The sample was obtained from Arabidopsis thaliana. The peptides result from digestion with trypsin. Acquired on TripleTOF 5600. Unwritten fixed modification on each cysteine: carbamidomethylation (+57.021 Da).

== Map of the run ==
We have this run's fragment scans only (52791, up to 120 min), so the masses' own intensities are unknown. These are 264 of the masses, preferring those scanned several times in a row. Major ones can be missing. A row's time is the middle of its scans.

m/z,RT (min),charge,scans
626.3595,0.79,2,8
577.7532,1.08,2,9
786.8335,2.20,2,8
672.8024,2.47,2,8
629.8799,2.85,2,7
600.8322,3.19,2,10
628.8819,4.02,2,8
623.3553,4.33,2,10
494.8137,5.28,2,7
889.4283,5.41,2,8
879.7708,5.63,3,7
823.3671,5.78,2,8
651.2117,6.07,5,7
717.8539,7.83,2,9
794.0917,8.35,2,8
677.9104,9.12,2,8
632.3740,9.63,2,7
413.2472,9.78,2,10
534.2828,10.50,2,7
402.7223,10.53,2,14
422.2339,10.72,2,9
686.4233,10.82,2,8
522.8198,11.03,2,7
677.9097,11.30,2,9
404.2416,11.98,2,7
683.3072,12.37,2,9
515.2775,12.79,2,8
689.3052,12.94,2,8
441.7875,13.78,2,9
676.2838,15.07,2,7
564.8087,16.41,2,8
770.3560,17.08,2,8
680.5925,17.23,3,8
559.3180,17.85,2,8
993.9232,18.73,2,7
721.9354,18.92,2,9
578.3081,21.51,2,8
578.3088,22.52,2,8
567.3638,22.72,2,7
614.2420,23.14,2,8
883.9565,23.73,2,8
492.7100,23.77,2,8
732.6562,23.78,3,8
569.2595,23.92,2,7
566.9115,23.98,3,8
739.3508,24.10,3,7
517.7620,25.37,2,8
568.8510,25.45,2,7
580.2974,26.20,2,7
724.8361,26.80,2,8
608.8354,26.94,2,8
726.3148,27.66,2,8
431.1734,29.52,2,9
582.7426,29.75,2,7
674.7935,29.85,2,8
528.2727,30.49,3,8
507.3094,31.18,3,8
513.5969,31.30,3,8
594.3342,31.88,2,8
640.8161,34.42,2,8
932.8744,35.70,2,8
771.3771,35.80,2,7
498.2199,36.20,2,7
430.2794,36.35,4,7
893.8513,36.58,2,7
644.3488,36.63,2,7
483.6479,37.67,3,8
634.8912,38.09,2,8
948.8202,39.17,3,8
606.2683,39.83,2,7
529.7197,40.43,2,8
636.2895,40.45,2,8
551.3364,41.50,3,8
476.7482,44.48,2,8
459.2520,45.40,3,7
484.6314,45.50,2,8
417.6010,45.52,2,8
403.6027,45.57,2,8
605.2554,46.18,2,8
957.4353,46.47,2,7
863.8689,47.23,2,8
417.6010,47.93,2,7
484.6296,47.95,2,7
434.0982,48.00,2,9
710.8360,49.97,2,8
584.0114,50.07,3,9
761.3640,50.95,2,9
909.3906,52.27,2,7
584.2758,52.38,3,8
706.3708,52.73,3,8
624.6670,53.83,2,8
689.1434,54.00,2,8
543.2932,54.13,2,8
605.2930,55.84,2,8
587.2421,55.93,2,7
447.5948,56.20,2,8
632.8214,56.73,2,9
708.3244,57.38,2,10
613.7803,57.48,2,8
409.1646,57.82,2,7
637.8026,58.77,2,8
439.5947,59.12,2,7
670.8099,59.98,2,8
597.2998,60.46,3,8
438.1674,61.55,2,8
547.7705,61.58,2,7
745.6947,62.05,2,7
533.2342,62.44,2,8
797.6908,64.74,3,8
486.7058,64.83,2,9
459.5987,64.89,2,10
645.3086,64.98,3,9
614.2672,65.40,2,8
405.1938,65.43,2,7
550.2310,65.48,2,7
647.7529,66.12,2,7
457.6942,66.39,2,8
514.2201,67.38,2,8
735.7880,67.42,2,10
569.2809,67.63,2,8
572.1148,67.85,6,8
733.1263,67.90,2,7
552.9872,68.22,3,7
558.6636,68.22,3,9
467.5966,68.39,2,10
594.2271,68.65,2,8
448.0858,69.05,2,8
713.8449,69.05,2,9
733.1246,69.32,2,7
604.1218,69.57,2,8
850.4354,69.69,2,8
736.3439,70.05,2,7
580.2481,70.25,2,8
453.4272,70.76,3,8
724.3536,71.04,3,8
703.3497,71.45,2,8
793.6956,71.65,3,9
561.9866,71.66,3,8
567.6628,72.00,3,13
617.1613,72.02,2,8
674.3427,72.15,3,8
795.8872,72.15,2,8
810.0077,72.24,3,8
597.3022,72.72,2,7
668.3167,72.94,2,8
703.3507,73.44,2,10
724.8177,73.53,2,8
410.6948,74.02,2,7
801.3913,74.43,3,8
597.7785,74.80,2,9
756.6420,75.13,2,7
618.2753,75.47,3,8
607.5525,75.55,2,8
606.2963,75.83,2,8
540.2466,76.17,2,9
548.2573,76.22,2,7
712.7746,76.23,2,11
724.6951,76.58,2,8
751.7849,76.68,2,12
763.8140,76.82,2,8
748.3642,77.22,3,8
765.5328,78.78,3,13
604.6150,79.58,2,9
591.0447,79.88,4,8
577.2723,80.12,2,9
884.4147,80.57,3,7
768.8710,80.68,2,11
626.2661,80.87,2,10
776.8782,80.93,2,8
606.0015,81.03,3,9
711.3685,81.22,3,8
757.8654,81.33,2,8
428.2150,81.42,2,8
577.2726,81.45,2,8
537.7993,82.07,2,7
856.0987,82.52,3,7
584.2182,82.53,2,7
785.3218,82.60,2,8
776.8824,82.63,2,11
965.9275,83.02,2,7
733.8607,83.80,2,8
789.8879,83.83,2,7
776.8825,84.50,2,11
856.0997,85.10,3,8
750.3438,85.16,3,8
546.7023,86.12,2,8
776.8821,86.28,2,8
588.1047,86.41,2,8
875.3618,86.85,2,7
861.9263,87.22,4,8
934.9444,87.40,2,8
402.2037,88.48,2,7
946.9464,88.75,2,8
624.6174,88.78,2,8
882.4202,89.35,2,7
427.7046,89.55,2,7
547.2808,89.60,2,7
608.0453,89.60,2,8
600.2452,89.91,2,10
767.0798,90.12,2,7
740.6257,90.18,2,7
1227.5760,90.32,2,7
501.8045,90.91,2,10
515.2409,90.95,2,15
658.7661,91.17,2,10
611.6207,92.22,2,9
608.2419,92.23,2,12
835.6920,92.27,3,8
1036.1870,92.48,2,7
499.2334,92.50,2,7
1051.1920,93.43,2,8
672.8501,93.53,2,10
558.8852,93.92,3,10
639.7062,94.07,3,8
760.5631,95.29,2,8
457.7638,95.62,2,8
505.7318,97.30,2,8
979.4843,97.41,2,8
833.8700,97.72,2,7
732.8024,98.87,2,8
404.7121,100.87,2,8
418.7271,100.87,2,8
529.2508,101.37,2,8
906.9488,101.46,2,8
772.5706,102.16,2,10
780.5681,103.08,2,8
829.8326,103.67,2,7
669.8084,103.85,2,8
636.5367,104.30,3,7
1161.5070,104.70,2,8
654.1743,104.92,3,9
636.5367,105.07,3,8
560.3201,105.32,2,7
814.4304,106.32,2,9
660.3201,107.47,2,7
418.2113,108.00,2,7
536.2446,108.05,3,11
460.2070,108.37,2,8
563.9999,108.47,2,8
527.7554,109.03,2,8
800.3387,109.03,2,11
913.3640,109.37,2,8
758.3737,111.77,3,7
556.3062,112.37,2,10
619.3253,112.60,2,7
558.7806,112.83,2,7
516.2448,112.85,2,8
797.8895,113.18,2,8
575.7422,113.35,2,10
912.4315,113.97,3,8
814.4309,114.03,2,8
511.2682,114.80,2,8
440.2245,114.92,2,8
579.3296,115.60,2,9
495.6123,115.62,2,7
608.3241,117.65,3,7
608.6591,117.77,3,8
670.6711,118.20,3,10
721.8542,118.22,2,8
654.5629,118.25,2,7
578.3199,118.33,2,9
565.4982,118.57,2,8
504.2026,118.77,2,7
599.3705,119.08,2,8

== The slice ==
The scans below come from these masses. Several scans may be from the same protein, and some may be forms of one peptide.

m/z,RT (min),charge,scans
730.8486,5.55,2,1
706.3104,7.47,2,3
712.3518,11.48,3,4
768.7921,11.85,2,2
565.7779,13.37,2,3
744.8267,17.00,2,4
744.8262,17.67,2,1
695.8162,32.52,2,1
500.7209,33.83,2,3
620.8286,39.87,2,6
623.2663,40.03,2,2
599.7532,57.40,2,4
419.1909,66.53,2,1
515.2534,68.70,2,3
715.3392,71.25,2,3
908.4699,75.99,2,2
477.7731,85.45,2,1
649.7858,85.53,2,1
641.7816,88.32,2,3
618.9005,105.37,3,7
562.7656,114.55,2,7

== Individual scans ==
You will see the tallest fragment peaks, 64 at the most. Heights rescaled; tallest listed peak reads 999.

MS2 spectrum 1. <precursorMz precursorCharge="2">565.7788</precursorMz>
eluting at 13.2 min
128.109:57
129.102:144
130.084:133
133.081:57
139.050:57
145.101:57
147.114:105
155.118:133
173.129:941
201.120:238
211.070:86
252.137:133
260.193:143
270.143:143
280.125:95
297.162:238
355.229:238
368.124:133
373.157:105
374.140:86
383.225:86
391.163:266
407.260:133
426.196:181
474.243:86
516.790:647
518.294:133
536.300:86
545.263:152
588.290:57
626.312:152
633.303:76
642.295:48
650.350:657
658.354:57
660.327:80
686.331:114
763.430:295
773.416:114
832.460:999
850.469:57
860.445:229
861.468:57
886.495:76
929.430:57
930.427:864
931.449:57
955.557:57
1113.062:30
Matched peaks:
* 147.114 = y1 +K
* 260.193 = y2 +L
* 407.260 = y3 +F
* 536.300 = y4 +E
* 650.350 = y5 +N
* 763.430 = y6 +I
* 930.427 = y7 +S(+79.97)
* 201.120 = b2 +SL
* 368.124 = b3 +S(+79.97)
* 129.102 = y1-18
* 130.084 = y1-17
* 518.294 = y4-18
* 832.460 = y7-98
* 270.143 = b3-98
* 383.225 = b4-98
* 626.312 = b6-98
* 173.129 = a2
* 516.790 = p-98^2
Peptide call: SLS(+79.97)INEFLK [secure]

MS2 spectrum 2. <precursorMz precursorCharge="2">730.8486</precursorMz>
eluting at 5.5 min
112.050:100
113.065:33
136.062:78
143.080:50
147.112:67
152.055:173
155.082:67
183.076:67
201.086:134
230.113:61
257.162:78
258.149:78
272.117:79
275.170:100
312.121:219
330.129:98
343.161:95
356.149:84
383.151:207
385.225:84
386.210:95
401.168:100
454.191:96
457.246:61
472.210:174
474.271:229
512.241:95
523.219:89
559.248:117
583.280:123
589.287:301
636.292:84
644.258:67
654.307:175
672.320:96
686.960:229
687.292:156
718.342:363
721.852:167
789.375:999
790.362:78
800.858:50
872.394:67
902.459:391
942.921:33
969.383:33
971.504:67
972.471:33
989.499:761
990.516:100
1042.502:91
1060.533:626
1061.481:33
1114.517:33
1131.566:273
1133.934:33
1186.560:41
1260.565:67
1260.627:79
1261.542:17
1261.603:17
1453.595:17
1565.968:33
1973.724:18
Matched peaks:
* 147.112 = y1 +K
* 275.170 = y2 +Q
* 474.271 = y4 +AQ
* 589.287 = y5 +D
* 718.342 = y6 +E
* 789.375 = y7 +A
* 902.459 = y8 +L
* 989.499 = y9 +S
* 1060.533 = y10 +A
* 1131.566 = y11 +A
* 1260.627 = y12 +E
* 201.086 = b2 +EA
* 330.129 = b3 +E
* 401.168 = b4 +A
* 472.210 = b5 +A
* 672.320 = b7 +SL
* 872.394 = b9 +AE
* 257.162 = y2-18
* 258.149 = y2-17
* 386.210 = y3-17
* 457.246 = y4-17
* 972.471 = y9-17
* 1042.502 = y10-18
* 1114.517 = y11-17
* 183.076 = b2-18
* 312.121 = b3-18
* 383.151 = b4-18
* 454.191 = b5-18
* 654.307 = b7-18
* 721.852 = p-18^2
* 230.113 = int. AAS
* 343.161 = int. AEAA
Peptide call: EAEAASLAEDAQQK [secure]

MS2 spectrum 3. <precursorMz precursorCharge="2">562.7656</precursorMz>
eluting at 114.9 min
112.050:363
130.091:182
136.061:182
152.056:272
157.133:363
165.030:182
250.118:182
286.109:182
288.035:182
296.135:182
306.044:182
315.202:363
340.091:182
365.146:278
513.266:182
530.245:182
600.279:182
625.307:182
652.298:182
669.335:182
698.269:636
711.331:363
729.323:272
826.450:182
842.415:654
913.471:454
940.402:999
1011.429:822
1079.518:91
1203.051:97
Matched peaks:
* 315.202 = y3 +PAK
* 698.269 = y6 +SES(+79.97)
* 940.402 = y8 +LE
* 1011.429 = y9 +A
* 513.266 = y5-98
* 842.415 = y8-98
* 913.471 = y9-98
* 625.307 = b6-18
* 157.133 = a2
Peptide call: IALESES(+79.97)PAK [favoured]; or IALES(+79.97)ESPAK [outside chance]
The site of the modification is ambiguous.

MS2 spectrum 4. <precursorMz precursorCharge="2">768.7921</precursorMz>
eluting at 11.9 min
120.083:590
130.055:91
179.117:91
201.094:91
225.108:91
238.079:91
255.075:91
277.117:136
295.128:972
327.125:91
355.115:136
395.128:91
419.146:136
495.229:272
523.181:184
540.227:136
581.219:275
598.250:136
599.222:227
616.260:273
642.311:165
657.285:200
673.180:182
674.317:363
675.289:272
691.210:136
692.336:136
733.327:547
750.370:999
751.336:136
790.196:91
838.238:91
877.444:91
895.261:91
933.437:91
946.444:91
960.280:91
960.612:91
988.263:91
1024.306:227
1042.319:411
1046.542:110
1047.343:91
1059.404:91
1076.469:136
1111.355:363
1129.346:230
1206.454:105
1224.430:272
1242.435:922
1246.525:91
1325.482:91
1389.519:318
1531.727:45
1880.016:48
Matched peaks:
* 295.128 = y2 +FE
* 642.311 = y5 +FSL
* 691.210 = b6
* 838.238 = b7 +M(+15.99)
* 895.261 = b8 +G
* 1042.319 = b9 +F
* 1129.346 = b10 +S
* 1242.435 = b11 +L
* 1389.519 = b12 +F
* 277.117 = y2-18
* 1024.306 = b9-18
* 1111.355 = b10-18
* 1224.430 = b11-18
* 120.083 = imm F
Peptide call: EESDDDM(+15.99)GFSLFE [probable]

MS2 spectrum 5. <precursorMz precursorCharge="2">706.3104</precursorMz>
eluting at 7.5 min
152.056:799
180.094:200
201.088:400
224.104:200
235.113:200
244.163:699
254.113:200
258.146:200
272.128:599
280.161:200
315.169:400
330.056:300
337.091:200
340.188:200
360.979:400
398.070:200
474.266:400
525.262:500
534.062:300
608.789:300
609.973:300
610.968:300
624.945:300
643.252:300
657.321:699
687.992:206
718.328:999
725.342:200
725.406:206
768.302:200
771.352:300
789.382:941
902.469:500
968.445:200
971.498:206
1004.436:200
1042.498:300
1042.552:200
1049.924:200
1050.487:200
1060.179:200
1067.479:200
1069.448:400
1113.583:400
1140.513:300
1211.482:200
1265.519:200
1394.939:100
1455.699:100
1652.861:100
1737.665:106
Against scan 2, this peptide measures about 49.08 Da lighter. Recurring here: scan 2's y4, y6, y7 and y8.
Matched peaks:
* 474.266 = y4
* 718.328 = y6 +ED
* 789.382 = y7 +A
* 902.469 = y8 +L
* 1069.448 = y9 +S(+79.97)
* 1140.513 = y10 +A
* 201.088 = b2 +AE
* 272.128 = b3 +A
* 1265.519 = b12
* 258.146 = y2-17
* 771.352 = y7-18
* 971.498 = y9-98
* 1042.498 = y10-98
* 1113.583 = y11-98
* 254.113 = b3-18
* 525.262 = b6-98
* 725.342 = b8-98
* 657.321 = p-98^2
Peptide call: AEAAS(+79.97)LAEDAQQK [secure]

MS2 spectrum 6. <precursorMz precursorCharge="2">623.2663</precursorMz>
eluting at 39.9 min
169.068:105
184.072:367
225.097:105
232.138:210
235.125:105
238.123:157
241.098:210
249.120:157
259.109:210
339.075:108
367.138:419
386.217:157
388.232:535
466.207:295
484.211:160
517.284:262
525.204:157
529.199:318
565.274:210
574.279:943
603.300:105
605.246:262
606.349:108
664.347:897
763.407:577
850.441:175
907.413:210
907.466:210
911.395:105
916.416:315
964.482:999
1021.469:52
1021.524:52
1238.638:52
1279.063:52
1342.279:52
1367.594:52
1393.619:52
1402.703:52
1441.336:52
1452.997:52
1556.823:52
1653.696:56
Matched peaks:
* 232.138 = y2 +GR
* 388.232 = y4 +GV
* 664.347 = y6 +FE
* 763.407 = y7 +V
* 850.441 = y8 +S
* 907.466 = y9 +G
* 964.482 = y10 +G
* 1021.524 = y11 +G
* 339.075 = b4
* 184.072 = b3-98
* 484.211 = b7-98
* 916.416 = b11-98
* 574.279 = p-98^2
Peptide call: S(+79.97)GGGGSVFEGVGR [secure]

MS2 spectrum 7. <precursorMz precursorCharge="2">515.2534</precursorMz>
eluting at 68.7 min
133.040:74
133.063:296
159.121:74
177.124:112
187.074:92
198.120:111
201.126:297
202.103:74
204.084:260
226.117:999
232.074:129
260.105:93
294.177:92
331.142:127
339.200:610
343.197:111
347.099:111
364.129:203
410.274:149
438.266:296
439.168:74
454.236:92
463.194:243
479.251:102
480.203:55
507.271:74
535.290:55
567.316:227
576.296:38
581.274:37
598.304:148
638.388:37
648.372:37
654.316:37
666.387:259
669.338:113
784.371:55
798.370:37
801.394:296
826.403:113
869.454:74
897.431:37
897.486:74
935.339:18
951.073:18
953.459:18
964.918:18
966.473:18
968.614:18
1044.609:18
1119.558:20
Matched peaks:
* 133.063 = y1 +N
* 364.129 = y3 +CA
* 463.194 = y4 +V
* 801.394 = y7 +PQI
* 454.236 = b4
* 567.316 = b5 +I
* 666.387 = b6 +V
* 826.403 = b7 +C
* 187.074 = y2-17
* 347.099 = y3-17
* 784.371 = y7-17
* 648.372 = b6-18
* 201.126 = a2
* 638.388 = a6
* 331.142 = int. VCA
* 598.304 = int. PQIVC
* 669.338 = int. PQIVCA
Peptide call: DLPQIVCAN [secure]

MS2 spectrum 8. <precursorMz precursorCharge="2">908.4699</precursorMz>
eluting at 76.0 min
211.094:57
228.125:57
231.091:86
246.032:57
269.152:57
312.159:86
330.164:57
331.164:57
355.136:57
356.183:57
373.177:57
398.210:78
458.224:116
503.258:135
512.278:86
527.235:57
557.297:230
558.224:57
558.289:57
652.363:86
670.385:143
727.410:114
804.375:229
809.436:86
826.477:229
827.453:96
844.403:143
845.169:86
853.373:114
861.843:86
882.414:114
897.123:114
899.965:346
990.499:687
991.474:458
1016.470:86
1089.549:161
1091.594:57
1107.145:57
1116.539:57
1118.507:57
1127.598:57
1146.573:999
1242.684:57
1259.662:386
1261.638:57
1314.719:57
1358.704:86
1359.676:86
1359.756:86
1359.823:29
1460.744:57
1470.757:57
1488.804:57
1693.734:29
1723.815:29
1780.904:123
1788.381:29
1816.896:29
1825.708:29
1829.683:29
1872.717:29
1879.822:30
Matched peaks:
* 503.258 = y4
* 804.375 = y7 +DSV
* 990.499 = y9 +SV
* 1089.549 = y10 +V
* 1146.573 = y11 +G
* 1259.662 = y12 +L
* 458.224 = b4
* 557.297 = b5 +V
* 670.385 = b6 +L
* 727.410 = b7 +G
* 826.477 = b8 +V
* 1127.598 = b11 +SVD
* 1460.744 = b14 +SVF
* 312.159 = b3-17
* 652.363 = b6-18
* 809.436 = b8-17
* 899.965 = p-17^2
* 330.164 = int. TEV
Peptide call: LNTEVLGVSVDSVFSHL [probable]

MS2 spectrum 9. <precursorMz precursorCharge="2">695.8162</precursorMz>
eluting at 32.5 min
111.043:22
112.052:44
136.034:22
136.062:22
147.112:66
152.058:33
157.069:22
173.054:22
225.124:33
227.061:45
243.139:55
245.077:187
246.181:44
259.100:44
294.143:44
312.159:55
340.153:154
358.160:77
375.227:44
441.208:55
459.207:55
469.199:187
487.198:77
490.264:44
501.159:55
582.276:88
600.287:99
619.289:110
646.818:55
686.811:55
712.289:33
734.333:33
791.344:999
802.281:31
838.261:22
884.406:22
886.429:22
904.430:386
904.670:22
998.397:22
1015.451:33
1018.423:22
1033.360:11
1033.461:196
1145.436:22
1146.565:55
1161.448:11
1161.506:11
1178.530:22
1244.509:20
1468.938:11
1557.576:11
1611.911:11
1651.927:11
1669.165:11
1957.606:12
Matched peaks:
* 147.112 = y1 +K
* 246.181 = y2 +V
* 375.227 = y3 +E
* 619.289 = y5 +ED
* 734.333 = y6 +D
* 791.344 = y7 +G
* 904.430 = y8 +L
* 1033.461 = y9 +E
* 1146.565 = y10 +L
* 245.077 = b2 +ED
* 358.160 = b3 +L
* 487.198 = b4 +E
* 600.287 = b5 +L
* 1145.436 = b10
* 1244.509 = b11 +V
* 886.429 = y8-18
* 1015.451 = y9-18
* 340.153 = b3-18
* 469.199 = b4-18
* 582.276 = b5-18
* 998.397 = b9-18
* 459.207 = a4
* 686.811 = p-18^2
* 173.054 = int. GD
Peptide call: EDLELGDEDEVK [secure]

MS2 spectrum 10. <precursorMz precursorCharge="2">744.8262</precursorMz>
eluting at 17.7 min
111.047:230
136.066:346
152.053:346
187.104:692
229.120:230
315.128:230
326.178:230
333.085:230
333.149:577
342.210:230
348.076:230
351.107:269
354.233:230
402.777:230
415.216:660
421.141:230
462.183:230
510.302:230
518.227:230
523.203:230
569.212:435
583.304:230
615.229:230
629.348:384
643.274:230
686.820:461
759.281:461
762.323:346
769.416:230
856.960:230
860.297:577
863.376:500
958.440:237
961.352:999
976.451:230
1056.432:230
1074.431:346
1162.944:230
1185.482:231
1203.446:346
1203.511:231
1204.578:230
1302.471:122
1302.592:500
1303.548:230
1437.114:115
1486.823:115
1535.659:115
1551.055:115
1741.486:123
Matched peaks:
* 860.297 = y8
* 961.352 = y9 +T
* 1074.431 = y10 +L
* 187.104 = b2 +SV
* 415.216 = b4 +VE
* 629.348 = b6 +LT
* 762.323 = y8-98
* 863.376 = y9-98
* 976.451 = y10-98
Peptide call: SVVELTTGS(+79.97)SEDGK [uncertain]; or SVVELTTGSS(+79.97)EDGK [outside chance]; or SVVELTT(+79.97)GSSEDGK [outside chance]
The site of the modification is ambiguous.

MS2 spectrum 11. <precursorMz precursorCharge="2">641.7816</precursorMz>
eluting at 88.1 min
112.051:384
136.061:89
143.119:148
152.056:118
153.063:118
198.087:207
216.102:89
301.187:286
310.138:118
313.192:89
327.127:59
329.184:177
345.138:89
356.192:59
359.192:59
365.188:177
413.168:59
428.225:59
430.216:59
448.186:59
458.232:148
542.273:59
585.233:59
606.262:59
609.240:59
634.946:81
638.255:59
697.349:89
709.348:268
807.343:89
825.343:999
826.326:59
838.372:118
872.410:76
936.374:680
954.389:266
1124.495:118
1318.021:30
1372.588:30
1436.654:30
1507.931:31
Matched peaks:
* 825.343 = y7
* 413.168 = y7^2
* 954.389 = y8 +E
* 1124.495 = y10 +GI
* 606.262 = y11^2 +S
* 216.102 = b3 +ASG
* 329.184 = b4 +I
* 458.232 = b5 +E
* 872.410 = b9
* 313.192 = y3-98
* 609.240 = y5-18
* 807.343 = y7-18
* 936.374 = y8-18
* 198.087 = b3-18
* 301.187 = a4
Peptide call: ASGIEPTESS(+79.97)PK [probable]

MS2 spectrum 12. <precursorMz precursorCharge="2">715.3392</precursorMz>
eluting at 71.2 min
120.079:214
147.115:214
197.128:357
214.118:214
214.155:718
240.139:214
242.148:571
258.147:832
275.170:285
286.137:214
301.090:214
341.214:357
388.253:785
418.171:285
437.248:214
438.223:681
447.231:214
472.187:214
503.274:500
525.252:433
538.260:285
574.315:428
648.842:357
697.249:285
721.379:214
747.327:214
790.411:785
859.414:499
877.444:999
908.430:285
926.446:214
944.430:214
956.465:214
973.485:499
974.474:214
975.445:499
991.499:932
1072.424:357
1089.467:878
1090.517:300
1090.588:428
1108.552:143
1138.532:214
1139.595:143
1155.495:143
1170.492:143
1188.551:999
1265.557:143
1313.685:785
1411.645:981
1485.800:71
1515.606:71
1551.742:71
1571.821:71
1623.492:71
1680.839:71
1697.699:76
Matched peaks:
* 147.115 = y1 +K
* 275.170 = y2 +Q
* 388.253 = y3 +L
* 503.274 = y4 +D
* 574.315 = y5 +A
* 721.379 = y6 +F
* 1089.467 = y9 +NSS(+79.97)
* 1188.551 = y10 +V
* 242.148 = b2 +QL
* 341.214 = b3 +V
* 1155.495 = b10
* 258.147 = y2-17
* 790.411 = y7-98
* 877.444 = y8-98
* 991.499 = y9-98
* 1072.424 = y9-17
* 1170.492 = y10-18
* 437.248 = b4-18
* 438.223 = b4-17
* 944.430 = b9-98
* 1265.557 = b11-18
* 214.155 = a2
* 214.118 = int. VN
* 120.079 = imm F
Peptide call: QLVNSS(+79.97)FADLQK [probable]; or QLVNS(+79.97)SFADLQK [outside chance]
The site of the modification is ambiguous.

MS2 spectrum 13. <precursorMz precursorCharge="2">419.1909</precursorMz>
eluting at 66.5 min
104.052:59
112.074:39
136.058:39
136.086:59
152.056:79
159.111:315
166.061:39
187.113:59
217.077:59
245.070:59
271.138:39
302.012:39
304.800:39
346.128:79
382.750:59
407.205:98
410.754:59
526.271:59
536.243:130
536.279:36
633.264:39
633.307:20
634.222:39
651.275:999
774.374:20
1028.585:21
Matched peaks:
* 407.205 = y3 +TMR
* 536.243 = y4 +E
* 651.275 = y5 +D
* 633.264 = y5-18
* 159.111 = a2
* 104.052 = imm M
Peptide call: SVDETMR [favoured]

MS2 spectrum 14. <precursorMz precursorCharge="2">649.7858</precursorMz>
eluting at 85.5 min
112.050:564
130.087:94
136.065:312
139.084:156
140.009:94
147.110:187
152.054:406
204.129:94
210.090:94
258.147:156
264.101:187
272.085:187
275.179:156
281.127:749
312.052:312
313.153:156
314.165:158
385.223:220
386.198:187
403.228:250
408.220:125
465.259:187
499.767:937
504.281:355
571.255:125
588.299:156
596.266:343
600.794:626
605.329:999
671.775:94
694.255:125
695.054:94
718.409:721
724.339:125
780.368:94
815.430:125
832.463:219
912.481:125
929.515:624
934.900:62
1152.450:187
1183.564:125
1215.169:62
Matched peaks:
* 147.110 = y1 +K
* 403.228 = y3 +QQ
* 504.281 = y4 +T
* 605.329 = y5 +T
* 718.409 = y6 +L
* 832.463 = y7 +N
* 929.515 = y8 +P
* 465.259 = y8^2
* 694.255 = b6
* 1152.450 = b10
* 130.087 = y1-17
* 258.147 = y2-17
* 385.223 = y3-18
* 386.198 = y3-17
* 588.299 = y5-17
* 815.430 = y7-17
* 408.220 = y7-17^2
* 912.481 = y8-17
* 499.767 = y9-98^2
* 272.085 = b3-98
* 596.266 = b6-98
* 600.794 = p-98^2
Peptide call: SDS(+79.97)PNLTTQQK [probable]

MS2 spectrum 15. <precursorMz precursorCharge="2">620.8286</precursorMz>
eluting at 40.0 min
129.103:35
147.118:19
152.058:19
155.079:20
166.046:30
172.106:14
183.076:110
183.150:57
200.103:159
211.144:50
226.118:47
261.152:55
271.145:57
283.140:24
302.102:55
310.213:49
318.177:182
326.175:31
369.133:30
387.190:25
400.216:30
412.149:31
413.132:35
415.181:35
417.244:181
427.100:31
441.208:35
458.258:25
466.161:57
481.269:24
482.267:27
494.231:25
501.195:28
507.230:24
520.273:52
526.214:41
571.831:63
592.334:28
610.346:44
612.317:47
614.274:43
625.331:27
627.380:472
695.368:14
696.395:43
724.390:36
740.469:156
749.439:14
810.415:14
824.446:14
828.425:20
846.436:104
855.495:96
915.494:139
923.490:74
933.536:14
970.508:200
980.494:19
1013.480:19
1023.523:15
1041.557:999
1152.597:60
Matched peaks:
* 261.152 = y2 +NK
* 318.177 = y3 +G
* 417.244 = y4 +V
* 627.380 = y6 +PL
* 740.469 = y7 +L
* 855.495 = y8 +D
* 970.508 = y9 +D
* 1041.557 = y10 +A
* 200.103 = b2 +AQ
* 271.145 = b3 +A
* 501.195 = b5 +DD
* 614.274 = b6 +L
* 923.490 = b9 +PLV
* 980.494 = b10 +G
* 129.103 = y1-18
* 400.216 = y4-17
* 610.346 = y6-17
* 1152.597 = y11-17
* 183.076 = b2-17
* 369.133 = b4-17
* 172.106 = a2
* 612.317 = p-17^2
* 183.150 = int. LP-28
* 211.144 = int. LP
* 310.213 = int. PLV
* 415.181 = int. ADDL
Peptide call: AQADDLPLVGNK [secure]

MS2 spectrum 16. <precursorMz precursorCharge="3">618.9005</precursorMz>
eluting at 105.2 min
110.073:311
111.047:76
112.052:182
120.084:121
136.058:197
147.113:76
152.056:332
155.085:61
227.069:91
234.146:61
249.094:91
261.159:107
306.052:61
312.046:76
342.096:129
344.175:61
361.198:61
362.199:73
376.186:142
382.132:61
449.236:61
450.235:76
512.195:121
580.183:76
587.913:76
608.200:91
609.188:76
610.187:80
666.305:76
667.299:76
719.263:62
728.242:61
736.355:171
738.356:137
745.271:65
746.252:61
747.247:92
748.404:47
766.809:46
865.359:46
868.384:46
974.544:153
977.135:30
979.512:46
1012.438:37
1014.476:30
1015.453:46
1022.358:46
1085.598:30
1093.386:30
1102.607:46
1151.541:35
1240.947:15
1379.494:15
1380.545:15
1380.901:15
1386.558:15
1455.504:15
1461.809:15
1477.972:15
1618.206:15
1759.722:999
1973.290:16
Matched peaks:
* 147.113 = y1 +K
* 234.146 = y2 +S
* 362.199 = y4 +GA
* 449.236 = y5 +S
* 736.355 = y8 +ASE
* 747.247 = b12^2
* 227.069 = b2-98
* 342.096 = b3-98
* 608.200 = b5-98
* 110.073 = imm H
Peptide call: (+42.01)-S(+79.97)DDEHHFEASESGASK [probable]; or (+42.01)-SDDEHHFEAS(+79.97)ESGASK [outside chance]
The site of the modification is ambiguous.

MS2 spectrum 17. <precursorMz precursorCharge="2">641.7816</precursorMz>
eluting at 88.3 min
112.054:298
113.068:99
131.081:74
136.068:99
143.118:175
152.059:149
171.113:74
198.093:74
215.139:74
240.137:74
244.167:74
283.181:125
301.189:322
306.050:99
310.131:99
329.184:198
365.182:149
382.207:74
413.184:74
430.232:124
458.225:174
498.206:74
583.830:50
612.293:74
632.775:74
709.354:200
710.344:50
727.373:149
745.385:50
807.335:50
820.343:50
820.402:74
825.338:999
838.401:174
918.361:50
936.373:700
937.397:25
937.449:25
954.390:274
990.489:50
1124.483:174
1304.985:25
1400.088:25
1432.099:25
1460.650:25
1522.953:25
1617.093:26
Same precursor as scan 11 and at about the same time. The peaks in common include scan 11's b4, b5, y7, y8 and y10.
Matched peaks:
* 244.167 = y2 +PK
* 825.338 = y7
* 954.390 = y8 +E
* 1124.483 = y10 +GI
* 329.184 = b4
* 458.225 = b5 +E
* 727.373 = y7-98
* 807.335 = y7-18
* 936.373 = y8-18
* 131.081 = a2
* 301.189 = a4
* 430.232 = a5
* 632.775 = p-18^2
* 143.118 = int. GI-28
* 171.113 = int. GI
Peptide call: ASGIEPTESS(+79.97)PK [favoured]; or ASGIEPTES(+79.97)SPK [outside chance]
The site of the modification is ambiguous.

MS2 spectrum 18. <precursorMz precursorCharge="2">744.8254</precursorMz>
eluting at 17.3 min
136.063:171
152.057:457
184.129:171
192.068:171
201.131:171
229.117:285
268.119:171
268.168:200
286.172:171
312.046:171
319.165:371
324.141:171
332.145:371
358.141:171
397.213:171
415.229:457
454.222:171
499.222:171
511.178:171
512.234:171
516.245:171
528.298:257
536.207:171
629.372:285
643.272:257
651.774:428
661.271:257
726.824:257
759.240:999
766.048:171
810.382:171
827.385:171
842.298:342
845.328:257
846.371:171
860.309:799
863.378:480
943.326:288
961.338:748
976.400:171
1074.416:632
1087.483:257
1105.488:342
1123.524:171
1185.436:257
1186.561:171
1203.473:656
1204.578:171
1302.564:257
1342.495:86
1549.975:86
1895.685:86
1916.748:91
Matched peaks:
* 319.165 = y3 +DGK
* 860.309 = y8
* 961.338 = y9 +T
* 1074.416 = y10 +L
* 1203.473 = y11 +E
* 1302.564 = y12 +V
* 651.774 = y12^2
* 286.172 = b3 +SVV
* 528.298 = b5 +EL
* 661.271 = y7-98
* 842.298 = y8-18
* 863.378 = y9-98
* 943.326 = y9-18
* 1105.488 = y11-98
* 1204.578 = y12-98
* 643.272 = y12-17^2
* 268.168 = b3-18
* 397.213 = b4-18
* 229.117 = int. VE
Peptide call: SVVELTTGSS(+79.97)EDGK [uncertain]; or SVVELTTGS(+79.97)SEDGK [uncertain]
The site of the modification is ambiguous.

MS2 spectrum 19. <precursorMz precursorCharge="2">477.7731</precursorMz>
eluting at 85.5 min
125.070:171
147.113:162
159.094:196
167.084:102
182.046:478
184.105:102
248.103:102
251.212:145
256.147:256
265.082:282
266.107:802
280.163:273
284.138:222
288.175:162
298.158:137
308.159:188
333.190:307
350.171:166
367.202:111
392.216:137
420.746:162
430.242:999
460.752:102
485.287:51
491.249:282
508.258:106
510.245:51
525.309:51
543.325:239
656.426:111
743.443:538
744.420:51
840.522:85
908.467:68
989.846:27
Matched peaks:
* 147.113 = y1 +K
* 333.190 = y2 +W
* 430.242 = y3 +P
* 543.325 = y4 +L
* 656.426 = y5 +L
* 743.443 = y6 +S
* 420.746 = y7^2 +P
* 525.309 = b5
* 184.105 = a2
* 159.094 = imm W
Peptide call: NPSLLPWK [secure]

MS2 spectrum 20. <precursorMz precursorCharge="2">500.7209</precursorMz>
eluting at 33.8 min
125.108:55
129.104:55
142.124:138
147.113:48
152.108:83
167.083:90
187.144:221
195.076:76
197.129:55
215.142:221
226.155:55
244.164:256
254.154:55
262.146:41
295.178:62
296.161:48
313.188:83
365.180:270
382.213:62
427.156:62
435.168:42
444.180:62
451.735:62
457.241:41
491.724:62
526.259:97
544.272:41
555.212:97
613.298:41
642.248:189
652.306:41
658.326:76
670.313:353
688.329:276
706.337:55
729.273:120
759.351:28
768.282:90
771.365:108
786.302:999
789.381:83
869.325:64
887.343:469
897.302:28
Matched peaks:
* 147.113 = y1 +K
* 244.164 = y2 +P
* 555.212 = y5 +GSS(+79.97)
* 642.248 = y6 +S
* 729.273 = y7 +S
* 786.302 = y8 +G
* 887.343 = y9 +T
* 444.180 = y9^2
* 215.142 = b2 +LT
* 226.155 = y2-18
* 313.188 = y3-98
* 457.241 = y5-98
* 544.272 = y6-98
* 688.329 = y8-98
* 768.282 = y8-18
* 789.381 = y9-98
* 869.325 = y9-18
* 435.168 = y9-18^2
* 197.129 = b2-18
* 254.154 = b3-18
* 187.144 = a2
* 451.735 = p-98^2
* 491.724 = p-18^2
Peptide call: LTGSSGSS(+79.97)PK [probable]

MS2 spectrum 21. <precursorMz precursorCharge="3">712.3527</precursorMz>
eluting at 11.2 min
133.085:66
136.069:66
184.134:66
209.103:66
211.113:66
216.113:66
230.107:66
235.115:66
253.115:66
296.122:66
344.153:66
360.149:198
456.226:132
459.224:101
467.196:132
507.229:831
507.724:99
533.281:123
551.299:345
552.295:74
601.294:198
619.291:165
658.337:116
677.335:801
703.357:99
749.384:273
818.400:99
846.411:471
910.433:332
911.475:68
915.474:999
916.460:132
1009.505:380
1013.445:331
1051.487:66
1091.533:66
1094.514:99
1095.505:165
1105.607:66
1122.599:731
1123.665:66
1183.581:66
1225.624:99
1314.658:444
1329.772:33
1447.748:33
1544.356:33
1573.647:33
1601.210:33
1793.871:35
Matched peaks:
* 749.384 = y7
* 1013.445 = y9 +PS(+79.97)
* 507.229 = y9^2
* 209.103 = b2 +HA
* 551.299 = b5 +TIQ
* 910.433 = b8 +PFD
* 1009.505 = b9 +V
* 1122.599 = b10 +L
* 818.400 = y8-98
* 915.474 = y9-98
* 533.281 = b5-18
* 459.224 = int. PFDV
Peptide call: HATIQPFDVLPS(+79.97)PTFSAAR [favoured]; or HATIQPFDVLPSPTFS(+79.97)AAR [outside chance]
The site of the modification is ambiguous.

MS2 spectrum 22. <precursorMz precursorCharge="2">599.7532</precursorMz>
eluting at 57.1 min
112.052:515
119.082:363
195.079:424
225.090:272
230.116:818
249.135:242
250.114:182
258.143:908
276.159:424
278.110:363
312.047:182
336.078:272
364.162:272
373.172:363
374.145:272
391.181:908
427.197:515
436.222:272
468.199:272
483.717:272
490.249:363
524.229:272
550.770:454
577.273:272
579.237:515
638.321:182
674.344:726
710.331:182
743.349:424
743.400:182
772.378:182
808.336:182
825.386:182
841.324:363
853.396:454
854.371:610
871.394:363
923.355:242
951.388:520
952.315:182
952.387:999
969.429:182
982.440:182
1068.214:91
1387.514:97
Matched peaks:
* 276.159 = y2 +EK
* 391.181 = y3 +D
* 490.249 = y4 +V
* 577.273 = y5 +S
* 674.344 = y6 +P
* 841.324 = y7 +S(+79.97)
* 230.116 = b2 +TQ
* 808.336 = b7
* 923.355 = b8 +D
* 258.143 = y2-18
* 373.172 = y3-18
* 743.349 = y7-98
* 951.388 = y8-18
* 952.387 = y8-17
* 436.222 = y8-98^2
* 427.197 = b4-98
* 825.386 = b8-98
* 550.770 = p-98^2
Peptide call: TQQS(+79.97)PSVDEK [secure]

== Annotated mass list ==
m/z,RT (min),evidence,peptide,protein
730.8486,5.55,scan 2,EAEAASLAEDAQQK,PTAC16
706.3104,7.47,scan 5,AEAAS(+79.97)LAEDAQQK,PTAC16
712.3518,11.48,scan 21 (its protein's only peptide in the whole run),HATIQPFDVLPS(+79.97)PTFSAAR (site uncertain),EML1 (rests on one peptide)
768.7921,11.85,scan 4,EESDDDM(+15.99)GFSLFE,RPP2A (or a close relative)
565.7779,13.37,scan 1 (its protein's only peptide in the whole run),SLS(+79.97)INEFLK,RGGB (or a close relative) (rests on one peptide)
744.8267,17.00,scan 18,SVVELTTGSS(+79.97)EDGK (site uncertain),UBP1C
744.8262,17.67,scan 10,SVVELTTGS(+79.97)SEDGK (site uncertain),UBP1C
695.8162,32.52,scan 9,EDLELGDEDEVK,HSP90-5
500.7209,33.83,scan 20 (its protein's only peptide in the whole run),LTGSSGSS(+79.97)PK,CBP60B (rests on one peptide)
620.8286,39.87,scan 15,AQADDLPLVGNK,BAS1 (or a close relative)
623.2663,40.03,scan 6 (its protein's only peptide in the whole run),S(+79.97)GGGGSVFEGVGR,S40-5 (rests on one peptide)
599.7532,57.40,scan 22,TQQS(+79.97)PSVDEK,MSI4
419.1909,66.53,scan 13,SVDETMR (uncertain),"BAS1 (or a close relative), if the peptide is right"
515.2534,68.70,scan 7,DLPQIVCAN,Transmembrane protein (A0A654FXJ4)
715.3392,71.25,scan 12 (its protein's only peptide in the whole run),QLVNSS(+79.97)FADLQK (site uncertain),P5CSA (or a close relative) (rests on one peptide)
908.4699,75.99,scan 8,LNTEVLGVSVDSVFSHL,BAS1 (or a close relative)
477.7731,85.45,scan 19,NPSLLPWK,GAPA1
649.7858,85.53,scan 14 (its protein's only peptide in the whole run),SDS(+79.97)PNLTTQQK,BLH2 (rests on one peptide)
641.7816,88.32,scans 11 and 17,ASGIEPTESS(+79.97)PK,SIT4 phosphatase-associated family protein (F4I6B2)
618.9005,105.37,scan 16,(+42.01)-S(+79.97)DDEHHFEASESGASK (site uncertain),ELF5A-2
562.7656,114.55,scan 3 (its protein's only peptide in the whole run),IALESES(+79.97)PAK (site uncertain),At3g61260 (rests on one peptide)

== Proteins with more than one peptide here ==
- Scans 2 and 5: 2 peptides of Protein PLASTID TRANSCRIPTIONALLY ACTIVE 16, chloroplastic (PTAC16, Q9STF2). These scans cover residues 390-403 of its 510 residues.
- Scans 8 and 15: 2 peptides of 2-Cys peroxiredoxin BAS1, chloroplastic (BAS1, Q96291). These scans cover residues 67-78 and 136-152 of its 266 residues. Each could also come from a close relative. Scan 13 may belong here too.